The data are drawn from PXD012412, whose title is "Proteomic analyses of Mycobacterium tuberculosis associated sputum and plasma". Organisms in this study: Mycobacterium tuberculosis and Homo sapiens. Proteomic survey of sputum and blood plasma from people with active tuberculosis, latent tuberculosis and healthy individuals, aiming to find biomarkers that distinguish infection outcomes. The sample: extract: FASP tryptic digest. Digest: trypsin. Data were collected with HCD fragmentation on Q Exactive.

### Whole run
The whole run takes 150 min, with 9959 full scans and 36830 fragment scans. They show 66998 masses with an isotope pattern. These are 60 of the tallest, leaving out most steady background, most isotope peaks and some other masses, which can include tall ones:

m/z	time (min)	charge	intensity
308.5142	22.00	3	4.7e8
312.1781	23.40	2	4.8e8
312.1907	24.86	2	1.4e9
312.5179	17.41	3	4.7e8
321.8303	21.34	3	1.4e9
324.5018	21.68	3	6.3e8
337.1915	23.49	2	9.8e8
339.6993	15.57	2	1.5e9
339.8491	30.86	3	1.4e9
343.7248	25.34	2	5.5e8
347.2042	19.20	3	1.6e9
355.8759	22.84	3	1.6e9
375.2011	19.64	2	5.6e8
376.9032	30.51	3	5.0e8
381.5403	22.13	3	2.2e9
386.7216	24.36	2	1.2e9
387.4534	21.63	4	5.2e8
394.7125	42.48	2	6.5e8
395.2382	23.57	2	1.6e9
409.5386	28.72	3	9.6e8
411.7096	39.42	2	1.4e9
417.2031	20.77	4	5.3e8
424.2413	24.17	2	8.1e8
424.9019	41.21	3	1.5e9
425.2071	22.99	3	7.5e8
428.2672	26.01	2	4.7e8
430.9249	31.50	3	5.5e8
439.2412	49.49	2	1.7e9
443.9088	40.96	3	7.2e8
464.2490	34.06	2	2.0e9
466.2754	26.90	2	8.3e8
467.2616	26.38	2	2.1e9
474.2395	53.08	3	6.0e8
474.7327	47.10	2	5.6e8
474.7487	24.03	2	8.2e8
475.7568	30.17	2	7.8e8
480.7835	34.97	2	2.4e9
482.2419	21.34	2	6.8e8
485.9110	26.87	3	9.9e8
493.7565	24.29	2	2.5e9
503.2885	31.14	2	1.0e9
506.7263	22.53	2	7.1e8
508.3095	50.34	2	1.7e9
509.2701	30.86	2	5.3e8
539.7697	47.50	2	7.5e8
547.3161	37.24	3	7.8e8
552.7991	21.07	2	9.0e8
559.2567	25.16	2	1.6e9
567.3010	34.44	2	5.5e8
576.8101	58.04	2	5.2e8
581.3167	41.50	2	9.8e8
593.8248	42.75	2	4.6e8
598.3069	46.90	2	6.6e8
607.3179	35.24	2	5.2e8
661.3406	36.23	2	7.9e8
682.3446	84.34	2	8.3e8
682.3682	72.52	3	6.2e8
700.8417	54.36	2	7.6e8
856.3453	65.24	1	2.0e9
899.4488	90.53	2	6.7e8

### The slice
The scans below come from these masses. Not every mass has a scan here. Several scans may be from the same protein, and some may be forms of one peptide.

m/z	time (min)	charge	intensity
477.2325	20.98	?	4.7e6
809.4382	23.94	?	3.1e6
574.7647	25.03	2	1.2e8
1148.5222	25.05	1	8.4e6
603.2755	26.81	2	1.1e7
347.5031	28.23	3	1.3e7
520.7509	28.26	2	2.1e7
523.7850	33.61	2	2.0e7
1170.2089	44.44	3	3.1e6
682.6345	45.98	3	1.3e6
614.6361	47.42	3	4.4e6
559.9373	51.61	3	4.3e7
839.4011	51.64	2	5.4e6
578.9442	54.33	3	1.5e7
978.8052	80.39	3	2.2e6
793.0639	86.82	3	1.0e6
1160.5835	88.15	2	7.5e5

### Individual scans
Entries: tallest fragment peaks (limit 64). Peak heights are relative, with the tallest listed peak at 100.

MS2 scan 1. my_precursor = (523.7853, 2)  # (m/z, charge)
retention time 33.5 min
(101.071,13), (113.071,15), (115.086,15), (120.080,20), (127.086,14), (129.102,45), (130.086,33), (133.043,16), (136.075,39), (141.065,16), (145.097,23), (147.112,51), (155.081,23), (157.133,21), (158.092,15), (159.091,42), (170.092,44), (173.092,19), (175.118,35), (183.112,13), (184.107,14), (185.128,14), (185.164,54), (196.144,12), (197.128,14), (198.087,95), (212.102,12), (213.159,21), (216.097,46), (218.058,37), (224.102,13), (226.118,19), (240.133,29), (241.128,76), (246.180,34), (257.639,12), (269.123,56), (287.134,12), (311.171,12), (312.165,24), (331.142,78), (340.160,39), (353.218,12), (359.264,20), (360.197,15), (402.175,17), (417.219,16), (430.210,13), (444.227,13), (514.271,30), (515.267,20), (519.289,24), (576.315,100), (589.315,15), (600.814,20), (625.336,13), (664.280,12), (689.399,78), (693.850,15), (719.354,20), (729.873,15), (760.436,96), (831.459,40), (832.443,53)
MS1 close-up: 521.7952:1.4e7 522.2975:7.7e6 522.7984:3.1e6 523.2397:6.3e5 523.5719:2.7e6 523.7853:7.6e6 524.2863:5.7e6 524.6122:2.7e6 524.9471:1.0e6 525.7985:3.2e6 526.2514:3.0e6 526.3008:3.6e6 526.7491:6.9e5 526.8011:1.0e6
Fragment matches:
ion	m/z
y1 +K	147.11
y2 +V	246.18
y3 +L	359.26
y4 +C[Carbamidomethyl]	519.29
y5 +G	576.32
y6 +L	689.40
y7 +A	760.44
b3 +GGT	216.10
b4 +A	287.13
y1-H2O	129.10
y1-NH3	130.09
b3-H2O	198.09
b4-H2O	269.12
b5-H2O	340.16
p-NH3(2+)	515.27
int. LGC[Carbamidomethyl]	331.14
int. GC[Carbamidomethyl]LV	430.21
int. LGC[Carbamidomethyl]L	444.23
imm(C(cam))	133.04
Hits:
- GGTAALGC[Carbamidomethyl]LVK, probability 0.99
Protein: Immunoglobulin gamma-1 heavy chain (P0DOX5) (or a close relative)

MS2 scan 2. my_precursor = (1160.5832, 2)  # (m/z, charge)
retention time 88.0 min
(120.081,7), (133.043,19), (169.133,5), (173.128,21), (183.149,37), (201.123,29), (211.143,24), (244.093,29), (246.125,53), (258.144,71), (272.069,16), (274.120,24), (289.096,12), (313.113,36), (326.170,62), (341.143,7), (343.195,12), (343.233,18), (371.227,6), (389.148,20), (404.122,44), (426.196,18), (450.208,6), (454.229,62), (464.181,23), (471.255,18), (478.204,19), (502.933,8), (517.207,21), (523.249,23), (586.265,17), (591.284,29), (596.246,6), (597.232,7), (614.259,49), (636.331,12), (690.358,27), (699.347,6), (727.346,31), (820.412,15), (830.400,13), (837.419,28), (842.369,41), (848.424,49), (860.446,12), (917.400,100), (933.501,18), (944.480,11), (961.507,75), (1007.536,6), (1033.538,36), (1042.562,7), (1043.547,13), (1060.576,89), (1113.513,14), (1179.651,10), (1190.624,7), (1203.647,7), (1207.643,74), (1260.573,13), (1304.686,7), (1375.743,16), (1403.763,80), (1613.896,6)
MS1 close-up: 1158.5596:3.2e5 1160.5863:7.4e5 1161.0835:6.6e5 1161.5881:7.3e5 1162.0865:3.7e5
Fragment matches:
ion	m/z
y4	464.18
y8	917.40
y10 +PV	1113.51
b2 +SL	201.12
b3 +G	258.14
b4 +L	371.23
b8	848.42
b9 +I	961.51
b10 +V	1060.58
b11 +F	1207.64
b12 +P	1304.69
b13 +V	1403.76
b15 +PI	1613.90
b9-NH3	944.48
b10-H2O	1042.56
b10-NH3	1043.55
b11-NH3	1190.62
a2	173.13
a4	343.23
a11	1179.65
int. LP-CO	183.15
int. LP	211.14
int. EN	244.09
int. C[Carbamidomethyl]I-CO	246.13
int. C[Carbamidomethyl]I	274.12
int. QC[Carbamidomethyl]	289.10
int. PID	326.17
int. PEN	341.14
int. C[Carbamidomethyl]ID	389.15
int. DQC[Carbamidomethyl]	404.12
int. LPEN	454.23
int. PENH	478.20
int. IDQC[Carbamidomethyl]	517.21
int. PENHI	591.28
int. PIDQC[Carbamidomethyl]	614.26
int. PENHIV	690.36
int. PIDQC[Carbamidomethyl]I	727.35
imm(F)	120.08
imm(C(cam))	133.04
Hits:
- SLGLPENHIVFPVPIDQC[Carbamidomethyl]IDG, probability 0.99
Protein: Neutrophil gelatinase-associated lipocalin (LCN2, P80188)

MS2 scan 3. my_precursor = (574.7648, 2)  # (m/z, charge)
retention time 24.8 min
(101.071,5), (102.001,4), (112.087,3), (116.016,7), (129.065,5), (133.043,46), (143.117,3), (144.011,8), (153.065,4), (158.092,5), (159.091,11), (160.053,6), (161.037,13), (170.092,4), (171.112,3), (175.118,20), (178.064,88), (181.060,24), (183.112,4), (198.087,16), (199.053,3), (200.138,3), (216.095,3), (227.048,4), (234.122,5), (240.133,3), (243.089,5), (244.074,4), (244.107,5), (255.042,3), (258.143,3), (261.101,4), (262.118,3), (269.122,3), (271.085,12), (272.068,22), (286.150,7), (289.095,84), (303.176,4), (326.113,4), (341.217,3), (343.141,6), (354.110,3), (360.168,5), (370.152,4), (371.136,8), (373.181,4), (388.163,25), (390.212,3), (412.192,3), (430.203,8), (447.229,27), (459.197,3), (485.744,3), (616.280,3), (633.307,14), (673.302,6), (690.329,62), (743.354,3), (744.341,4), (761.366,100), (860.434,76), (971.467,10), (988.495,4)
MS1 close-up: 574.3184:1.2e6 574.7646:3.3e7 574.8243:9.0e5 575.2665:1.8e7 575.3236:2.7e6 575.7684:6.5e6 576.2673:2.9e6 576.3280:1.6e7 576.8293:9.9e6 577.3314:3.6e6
Fragment matches:
ion	m/z
y1 +R	175.12
y2 +Q	303.18
y3 +S	390.21
y4 +G	447.23
y5 +W	633.31
y6 +G	690.33
y7 +A	761.37
y8 +V	860.43
y9 +Q	988.50
b2 +C[Carbamidomethyl]Q	289.10
b3 +V	388.16
b4 +A	459.20
y1-NH3	158.09
y2-NH3	286.15
y3-NH3	373.18
y4-NH3	430.20
y5-NH3	616.28
y6-NH3	673.30
y7-H2O	743.35
y7-NH3	744.34
y9-NH3	971.47
y9-H2O(2+)	485.74
b2-H2O	271.09
b2-NH3	272.07
b3-H2O	370.15
b3-NH3	371.14
a1	133.04
a2	261.10
a3	360.17
int. AG	129.07
int. VA-CO	143.12
int. VA	171.11
int. SQ-H2O	198.09
int. SQ	216.10
int. GW	244.11
imm(Q)	101.07
imm(R-NH3)	112.09
imm(W)	159.09
Hits:
- C[Carbamidomethyl]QVAGWGSQR, probability 0.99
Protein: Azurocidin (AZU1, P20160)

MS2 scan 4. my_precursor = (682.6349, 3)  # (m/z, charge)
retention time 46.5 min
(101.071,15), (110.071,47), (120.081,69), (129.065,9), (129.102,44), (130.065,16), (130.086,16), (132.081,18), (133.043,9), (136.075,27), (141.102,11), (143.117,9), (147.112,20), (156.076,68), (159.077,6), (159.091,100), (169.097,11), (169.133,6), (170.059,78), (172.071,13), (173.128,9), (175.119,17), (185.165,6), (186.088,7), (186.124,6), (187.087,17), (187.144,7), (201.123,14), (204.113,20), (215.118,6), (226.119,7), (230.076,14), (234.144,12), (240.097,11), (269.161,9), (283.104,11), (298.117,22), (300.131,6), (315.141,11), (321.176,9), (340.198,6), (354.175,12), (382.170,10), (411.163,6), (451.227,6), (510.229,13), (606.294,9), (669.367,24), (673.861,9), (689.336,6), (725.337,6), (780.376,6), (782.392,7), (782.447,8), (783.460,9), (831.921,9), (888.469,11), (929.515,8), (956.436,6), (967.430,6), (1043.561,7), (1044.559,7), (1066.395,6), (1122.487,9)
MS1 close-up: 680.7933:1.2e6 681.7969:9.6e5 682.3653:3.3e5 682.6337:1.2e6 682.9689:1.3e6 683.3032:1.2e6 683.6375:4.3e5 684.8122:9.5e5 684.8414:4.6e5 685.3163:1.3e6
Fragment matches:
ion	m/z
y1 +H	156.08
y2 +L	269.16
y3 +A	340.20
y5 +HE	606.29
b2 +WQ	315.14
y4-H2O	451.23
y4-H2O(2+)	226.12
y6-CH4SO	689.34
b2-NH3	298.12
int. QGN	300.13
imm(Q)	101.07
imm(H)	110.07
imm(F)	120.08
imm(C(cam))	133.04
imm(W)	159.09
Hits:
- WQQGNVFSC[Carbamidomethyl]SVM[Oxidation]HEALH, probability 0.75
- anything else, probability 0.25
Protein: Immunoglobulin gamma-1 heavy chain (P0DOX5) (or a close relative), if the peptide is right

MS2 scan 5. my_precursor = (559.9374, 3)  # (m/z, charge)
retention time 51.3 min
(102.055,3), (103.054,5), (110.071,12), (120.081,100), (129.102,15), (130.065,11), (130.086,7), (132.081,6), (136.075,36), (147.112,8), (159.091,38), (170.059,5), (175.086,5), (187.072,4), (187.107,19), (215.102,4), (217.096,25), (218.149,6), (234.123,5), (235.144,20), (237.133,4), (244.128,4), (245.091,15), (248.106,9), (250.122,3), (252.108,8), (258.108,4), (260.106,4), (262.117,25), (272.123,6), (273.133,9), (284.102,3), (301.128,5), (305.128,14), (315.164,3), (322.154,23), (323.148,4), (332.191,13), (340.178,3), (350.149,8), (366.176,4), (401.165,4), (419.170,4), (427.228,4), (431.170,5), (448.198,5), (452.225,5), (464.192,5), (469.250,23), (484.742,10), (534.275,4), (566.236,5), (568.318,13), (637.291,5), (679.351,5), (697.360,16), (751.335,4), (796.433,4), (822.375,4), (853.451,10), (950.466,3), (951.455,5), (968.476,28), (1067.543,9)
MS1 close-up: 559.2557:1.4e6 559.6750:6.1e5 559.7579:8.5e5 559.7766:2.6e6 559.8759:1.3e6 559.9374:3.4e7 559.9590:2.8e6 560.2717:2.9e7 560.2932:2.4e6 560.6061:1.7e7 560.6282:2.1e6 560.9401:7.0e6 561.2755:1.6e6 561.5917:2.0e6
Fragment matches:
ion	m/z
y1 +K	147.11
y2 +A	218.15
y3 +N	332.19
y4 +H	469.25
y5 +V	568.32
y6 +E	697.36
y7 +V	796.43
y8 +G	853.45
y8(2+)	427.23
y9 +D	968.48
y9(2+)	484.74
y10 +V	1067.54
y10(2+)	534.28
b2 +FN	262.12
b3 +W	448.20
y1-H2O	129.10
y1-NH3	130.09
y3-NH3	315.16
y4-NH3	452.23
y6-H2O	679.35
y6-H2O(2+)	340.18
y9-H2O	950.47
y9-NH3	951.46
b2-NH3	245.09
b3-NH3	431.17
a2	234.12
int. VD-CO	187.11
int. VD	215.10
int. VH	237.13
int. HN	252.11
int. VDG	272.12
int. NW-CO	273.13
int. NW	301.13
int. WY-CO	322.15
int. HNA	323.15
int. WY	350.15
int. EVH	366.18
int. DGVE	401.17
int. NWY	464.19
imm(E)	102.06
imm(H)	110.07
imm(F)	120.08
imm(Y)	136.08
imm(W)	159.09
Hits:
- FNWYVDGVEVHNAK, probability 0.99
Protein: Immunoglobulin gamma-1 heavy chain (P0DOX5) (or a close relative)

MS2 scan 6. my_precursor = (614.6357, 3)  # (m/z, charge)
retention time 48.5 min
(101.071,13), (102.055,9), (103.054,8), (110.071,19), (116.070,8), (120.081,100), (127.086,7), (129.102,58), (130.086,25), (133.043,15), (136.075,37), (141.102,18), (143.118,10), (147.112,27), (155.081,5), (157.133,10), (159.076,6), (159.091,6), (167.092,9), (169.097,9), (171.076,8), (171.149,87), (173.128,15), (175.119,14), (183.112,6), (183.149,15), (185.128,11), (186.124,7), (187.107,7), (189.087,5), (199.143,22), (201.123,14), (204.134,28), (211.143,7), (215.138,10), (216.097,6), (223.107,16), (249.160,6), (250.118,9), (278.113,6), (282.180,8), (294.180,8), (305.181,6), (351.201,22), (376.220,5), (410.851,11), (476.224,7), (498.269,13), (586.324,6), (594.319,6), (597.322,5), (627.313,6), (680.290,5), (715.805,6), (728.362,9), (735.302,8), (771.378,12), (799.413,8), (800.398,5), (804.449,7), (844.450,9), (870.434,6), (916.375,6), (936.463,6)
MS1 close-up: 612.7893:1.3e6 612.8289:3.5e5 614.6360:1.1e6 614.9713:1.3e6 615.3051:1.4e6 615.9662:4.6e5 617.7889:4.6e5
Fragment matches: none
Hits: none found

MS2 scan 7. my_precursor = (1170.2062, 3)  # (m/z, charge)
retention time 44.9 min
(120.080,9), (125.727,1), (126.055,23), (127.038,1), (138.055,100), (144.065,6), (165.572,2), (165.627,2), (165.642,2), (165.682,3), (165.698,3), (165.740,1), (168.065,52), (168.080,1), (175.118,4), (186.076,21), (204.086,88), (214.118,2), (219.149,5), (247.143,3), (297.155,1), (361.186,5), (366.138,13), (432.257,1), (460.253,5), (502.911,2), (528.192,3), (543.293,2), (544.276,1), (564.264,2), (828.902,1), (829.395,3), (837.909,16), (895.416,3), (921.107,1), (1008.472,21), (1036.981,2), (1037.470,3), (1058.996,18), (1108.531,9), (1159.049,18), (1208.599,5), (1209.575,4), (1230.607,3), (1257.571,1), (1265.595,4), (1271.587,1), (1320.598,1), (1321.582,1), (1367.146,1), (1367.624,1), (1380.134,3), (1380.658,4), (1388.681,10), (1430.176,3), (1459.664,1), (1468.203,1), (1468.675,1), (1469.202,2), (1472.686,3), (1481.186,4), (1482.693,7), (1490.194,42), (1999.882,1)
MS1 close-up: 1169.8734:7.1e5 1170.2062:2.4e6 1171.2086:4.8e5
Fragment matches: none
Hits: no confident match

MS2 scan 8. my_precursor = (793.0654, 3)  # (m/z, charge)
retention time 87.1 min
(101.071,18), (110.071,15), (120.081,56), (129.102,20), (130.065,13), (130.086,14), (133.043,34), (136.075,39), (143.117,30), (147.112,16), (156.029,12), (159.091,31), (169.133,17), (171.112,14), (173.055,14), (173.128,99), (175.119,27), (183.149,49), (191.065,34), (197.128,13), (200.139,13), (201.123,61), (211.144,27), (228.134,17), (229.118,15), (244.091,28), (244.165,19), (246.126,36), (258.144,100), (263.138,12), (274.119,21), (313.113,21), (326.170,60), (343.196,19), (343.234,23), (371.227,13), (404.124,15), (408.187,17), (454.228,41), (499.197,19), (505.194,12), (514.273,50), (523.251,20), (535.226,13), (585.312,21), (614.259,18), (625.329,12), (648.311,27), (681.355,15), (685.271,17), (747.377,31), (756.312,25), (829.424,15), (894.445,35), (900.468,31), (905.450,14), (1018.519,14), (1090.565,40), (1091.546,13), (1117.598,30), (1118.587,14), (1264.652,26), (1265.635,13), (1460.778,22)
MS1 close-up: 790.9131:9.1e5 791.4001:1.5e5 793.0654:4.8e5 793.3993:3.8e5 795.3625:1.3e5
Relative to scan 2, the neutral mass is about 57.02 Da heavier. Recurring here: scan 2's b2, b3 and b4. Moved by the same mass: that scan's b8 to 905.45, b9 to 1018.52, b10 to 1117.60, b11 to 1264.65, b13 to 1460.78.
Fragment matches:
ion	m/z
y2 +DG	191.07
b2 +SL	201.12
b3 +G	258.14
b4 +L	371.23
b8	905.45
b9 +I	1018.52
b10 +V	1117.60
b11 +F	1264.65
b12(2+) +P	681.36
b13 +V	1460.78
y2-H2O	173.06
a2	173.13
a4	343.23
int. PID	326.17
int. DQC[Carbamidomethyl]	404.12
int. LPEN	454.23
int. PENH[Carbamidomethyl]	535.23
int. PIDQC[Carbamidomethyl]	614.26
int. PENH[Carbamidomethyl]I	648.31
int. PENH[Carbamidomethyl]IV	747.38
imm(Q)	101.07
imm(H)	110.07
imm(F)	120.08
imm(C(cam))	133.04
Hits:
- SLGLPENH[Carbamidomethyl]IVFPVPIDQC[Carbamidomethyl]IDG, probability 0.55
- SLGLPE[Carbamidomethyl]NHIVFPVPIDQC[Carbamidomethyl]IDG, probability 0.15
- anything else, probability 0.30
Protein: Neutrophil gelatinase-associated lipocalin (LCN2, P80188), if the peptide is right

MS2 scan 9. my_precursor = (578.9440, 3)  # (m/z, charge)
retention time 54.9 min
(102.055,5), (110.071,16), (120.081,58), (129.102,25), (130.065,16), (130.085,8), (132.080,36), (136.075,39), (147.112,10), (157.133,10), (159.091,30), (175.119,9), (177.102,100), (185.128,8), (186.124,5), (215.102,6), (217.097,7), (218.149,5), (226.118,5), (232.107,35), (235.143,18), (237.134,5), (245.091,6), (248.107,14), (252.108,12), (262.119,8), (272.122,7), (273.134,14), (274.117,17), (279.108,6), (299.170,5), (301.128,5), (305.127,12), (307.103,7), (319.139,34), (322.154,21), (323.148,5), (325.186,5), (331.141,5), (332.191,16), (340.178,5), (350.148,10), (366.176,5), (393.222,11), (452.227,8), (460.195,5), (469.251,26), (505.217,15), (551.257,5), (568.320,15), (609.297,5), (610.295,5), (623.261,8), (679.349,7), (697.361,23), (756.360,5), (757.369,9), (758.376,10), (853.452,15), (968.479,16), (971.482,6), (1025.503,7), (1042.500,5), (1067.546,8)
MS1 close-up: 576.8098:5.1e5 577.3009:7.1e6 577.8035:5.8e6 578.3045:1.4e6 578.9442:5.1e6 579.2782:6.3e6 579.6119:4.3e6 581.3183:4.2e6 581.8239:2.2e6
Against scan 5, the neutral mass is about 57.02 Da heavier. The peaks in common include that scan's y2, y3, y4, y5, y6, y8, y9 and y10. Shifted by that mass: that scan's b2 to 319.14, b3 to 505.22.
Fragment matches:
ion	m/z
y1 +K	147.11
y2 +A	218.15
y3 +N	332.19
y4 +H	469.25
y5 +V	568.32
y6 +E	697.36
y8 +GV	853.45
y9 +D	968.48
y10 +V	1067.55
b2 +[Carbamidomethyl]-FN	319.14
b3 +W	505.22
y1-H2O	129.10
y1-NH3	130.09
y4-NH3	452.23
y6-H2O	679.35
y6-H2O(2+)	340.18
b2-H2O	301.13
a1	177.10
int. VD	215.10
int. VH	237.13
int. HN	252.11
int. VDG	272.12
int. WY-CO	322.15
int. HNA	323.15
int. WY	350.15
int. EVH	366.18
imm(E)	102.06
imm(H)	110.07
imm(F)	120.08
imm(Y)	136.08
imm(W)	159.09
Hits:
- [Carbamidomethyl]-FNWYVDGVEVHNAK, probability 0.70
- anything else, probability 0.30
Protein: Immunoglobulin gamma-1 heavy chain (P0DOX5) (or a close relative), if the peptide is right

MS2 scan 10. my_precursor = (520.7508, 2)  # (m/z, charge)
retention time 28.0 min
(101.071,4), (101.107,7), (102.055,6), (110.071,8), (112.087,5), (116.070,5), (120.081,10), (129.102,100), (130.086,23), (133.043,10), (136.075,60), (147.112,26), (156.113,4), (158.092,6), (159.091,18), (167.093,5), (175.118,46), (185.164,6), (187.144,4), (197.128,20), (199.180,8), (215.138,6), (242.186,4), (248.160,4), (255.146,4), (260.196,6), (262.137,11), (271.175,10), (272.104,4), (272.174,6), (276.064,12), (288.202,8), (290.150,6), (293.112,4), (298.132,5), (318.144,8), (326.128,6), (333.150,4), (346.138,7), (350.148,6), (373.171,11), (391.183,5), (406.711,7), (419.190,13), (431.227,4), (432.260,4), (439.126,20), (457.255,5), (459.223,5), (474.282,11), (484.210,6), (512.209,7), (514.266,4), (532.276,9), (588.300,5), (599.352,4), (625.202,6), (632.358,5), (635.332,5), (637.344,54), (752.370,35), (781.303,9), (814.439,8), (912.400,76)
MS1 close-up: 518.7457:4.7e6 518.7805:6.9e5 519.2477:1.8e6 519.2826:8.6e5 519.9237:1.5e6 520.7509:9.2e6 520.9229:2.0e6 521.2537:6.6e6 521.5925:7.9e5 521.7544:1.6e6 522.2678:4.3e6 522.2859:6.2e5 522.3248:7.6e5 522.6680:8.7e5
Fragment matches:
ion	m/z
y1 +R	175.12
y2 +I	288.20
y3 +W	474.28
y4 +Y	637.34
y5 +D	752.37
y6 +C[Carbamidomethyl]	912.40
y1-NH3	158.09
y2-NH3	271.18
y3-NH3	457.26
b2-NH3	272.10
a1	101.11
int. C[Carbamidomethyl]D	276.06
int. YW	350.15
int. C[Carbamidomethyl]DY	439.13
int. C[Carbamidomethyl]DYW	625.20
imm(R-NH3)	112.09
imm(C(cam))	133.04
imm(Y)	136.08
imm(W)	159.09
Hits:
- KC[Carbamidomethyl]DYWIR, probability 0.99
Protein: Neutrophil gelatinase-associated lipocalin (LCN2, P80188)

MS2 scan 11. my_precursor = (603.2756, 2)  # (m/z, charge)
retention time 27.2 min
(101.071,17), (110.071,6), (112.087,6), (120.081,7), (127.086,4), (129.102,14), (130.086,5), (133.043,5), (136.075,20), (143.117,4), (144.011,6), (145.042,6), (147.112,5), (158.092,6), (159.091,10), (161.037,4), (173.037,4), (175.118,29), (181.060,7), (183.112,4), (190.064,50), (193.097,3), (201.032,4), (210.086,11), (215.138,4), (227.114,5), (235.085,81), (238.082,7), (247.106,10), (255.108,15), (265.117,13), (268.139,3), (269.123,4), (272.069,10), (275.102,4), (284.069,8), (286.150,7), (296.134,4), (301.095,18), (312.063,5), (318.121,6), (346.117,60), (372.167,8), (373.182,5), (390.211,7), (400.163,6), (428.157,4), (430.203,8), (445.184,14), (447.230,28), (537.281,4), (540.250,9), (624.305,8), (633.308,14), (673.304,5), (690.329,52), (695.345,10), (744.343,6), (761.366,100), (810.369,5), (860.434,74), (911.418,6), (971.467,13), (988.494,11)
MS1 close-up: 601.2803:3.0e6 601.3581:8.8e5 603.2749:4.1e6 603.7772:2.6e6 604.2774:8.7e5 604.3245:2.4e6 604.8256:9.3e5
Compared with scan 3, this peptide measures about 57.02 Da heavier. Shared peaks include scan 3's y1, y3, y4, y5, y6, y7, y8 and y9. Moved by the same mass: that scan's b2 to 346.12, b3 to 445.18.
Fragment matches:
ion	m/z
y1 +R	175.12
y3 +SQ	390.21
y4 +G	447.23
y5 +W	633.31
y6 +G	690.33
y7 +A	761.37
y8 +V	860.43
y9 +Q	988.49
b2 +[Carbamidomethyl]-C[Carbamidomethyl]Q	346.12
b3 +V	445.18
y1-NH3	158.09
y2-NH3	286.15
y3-NH3	373.18
y4-NH3	430.20
y6-NH3	673.30
y7-NH3	744.34
y9-NH3	971.47
b3-NH3	428.16
a1	190.06
a2	318.12
int. AGWG	372.17
imm(Q)	101.07
imm(R-NH3)	112.09
imm(C(cam))	133.04
imm(W)	159.09
Hits:
- [Carbamidomethyl]-C[Carbamidomethyl]QVAGWGSQR, probability 0.75
- anything else, probability 0.25
Protein: Azurocidin (AZU1, P20160), if the peptide is right

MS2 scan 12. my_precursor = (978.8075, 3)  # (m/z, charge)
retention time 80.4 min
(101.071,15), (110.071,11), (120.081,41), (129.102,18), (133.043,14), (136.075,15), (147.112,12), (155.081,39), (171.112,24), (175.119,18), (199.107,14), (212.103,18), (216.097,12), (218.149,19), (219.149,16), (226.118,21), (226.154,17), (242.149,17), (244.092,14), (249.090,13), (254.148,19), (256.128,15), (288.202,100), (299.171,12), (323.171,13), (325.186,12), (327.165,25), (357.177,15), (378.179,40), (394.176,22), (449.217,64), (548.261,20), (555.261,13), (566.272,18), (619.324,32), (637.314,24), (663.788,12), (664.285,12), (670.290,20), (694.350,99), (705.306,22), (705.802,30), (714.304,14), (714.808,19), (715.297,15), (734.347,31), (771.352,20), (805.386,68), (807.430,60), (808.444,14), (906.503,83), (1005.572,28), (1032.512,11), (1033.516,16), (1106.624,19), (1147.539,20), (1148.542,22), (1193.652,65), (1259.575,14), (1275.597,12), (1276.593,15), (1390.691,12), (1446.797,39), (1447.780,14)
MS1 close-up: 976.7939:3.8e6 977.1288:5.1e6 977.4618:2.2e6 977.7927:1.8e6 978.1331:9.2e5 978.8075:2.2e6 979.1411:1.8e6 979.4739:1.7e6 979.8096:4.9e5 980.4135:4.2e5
Fragment matches:
ion	m/z
y1 +R	175.12
y2 +L	288.20
y6	694.35
y7 +L	807.43
y8 +V	906.50
y9 +V	1005.57
y10 +T	1106.62
y11 +S	1193.65
y14 +PGV	1446.80
b3 +FVM[Oxidation]	394.18
y5-H2O	619.32
a2	219.15
int. PG	155.08
int. LG	171.11
int. NP	212.10
int. QS	216.10
int. LGA	242.15
int. M[Oxidation]T	249.09
int. PGV	254.15
imm(Q)	101.07
imm(F)	120.08
imm(C(cam))	133.04
imm(Y)	136.08
Hits:
- FVM[Oxidation]TAASC[Carbamidomethyl]FQSQNPGVSTVVLGAYDLR, probability 0.90
Protein: Azurocidin (AZU1, P20160)

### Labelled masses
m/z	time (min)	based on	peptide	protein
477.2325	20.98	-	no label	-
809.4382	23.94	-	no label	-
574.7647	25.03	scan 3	C[Carbamidomethyl]QVAGWGSQR	AZU1
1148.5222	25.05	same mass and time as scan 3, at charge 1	C[Carbamidomethyl]QVAGWGSQR	AZU1
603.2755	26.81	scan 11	[Carbamidomethyl]-C[Carbamidomethyl]QVAGWGSQR (uncertain)	AZU1, if the peptide is right
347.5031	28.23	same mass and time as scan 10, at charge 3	KC[Carbamidomethyl]DYWIR	LCN2
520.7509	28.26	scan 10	KC[Carbamidomethyl]DYWIR	LCN2
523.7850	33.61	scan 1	GGTAALGC[Carbamidomethyl]LVK	Immunoglobulin gamma-1 heavy chain (P0DOX5) (or a close relative)
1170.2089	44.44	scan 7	no label	-
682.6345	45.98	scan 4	WQQGNVFSC[Carbamidomethyl]SVM[Oxidation]HEALH (uncertain)	Immunoglobulin gamma-1 heavy chain (P0DOX5) (or a close relative), if the peptide is right
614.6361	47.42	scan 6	no label	-
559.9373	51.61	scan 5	FNWYVDGVEVHNAK	Immunoglobulin gamma-1 heavy chain (P0DOX5) (or a close relative)
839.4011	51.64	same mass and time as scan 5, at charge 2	FNWYVDGVEVHNAK	Immunoglobulin gamma-1 heavy chain (P0DOX5) (or a close relative)
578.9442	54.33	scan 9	[Carbamidomethyl]-FNWYVDGVEVHNAK (uncertain)	Immunoglobulin gamma-1 heavy chain (P0DOX5) (or a close relative), if the peptide is right
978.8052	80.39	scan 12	FVM[Oxidation]TAASC[Carbamidomethyl]FQSQNPGVSTVVLGAYDLR	AZU1
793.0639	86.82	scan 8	SLGLPENH[Carbamidomethyl]IVFPVPIDQC[Carbamidomethyl]IDG (uncertain)	LCN2, if the peptide is right
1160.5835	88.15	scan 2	SLGLPENHIVFPVPIDQC[Carbamidomethyl]IDG	LCN2

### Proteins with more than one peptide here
- Scans 1 and 5: 2 peptides of Immunoglobulin gamma-1 heavy chain (P0DOX5). These scans cover residues 139-149 and 277-290 of its 449 residues. Each could also come from a close relative. Scans 4 and 9 may belong here too.
- Scans 2 and 10: 2 peptides of Neutrophil gelatinase-associated lipocalin (LCN2, P80188). These scans cover residues 95-101 and 178-198 of its 198 residues. Scan 8 may belong here too.
- Scans 3 and 12: 2 peptides of Azurocidin (AZU1, P20160). These scans cover residues 61-87 and 149-158 of its 251 residues. Scan 11 may belong here too.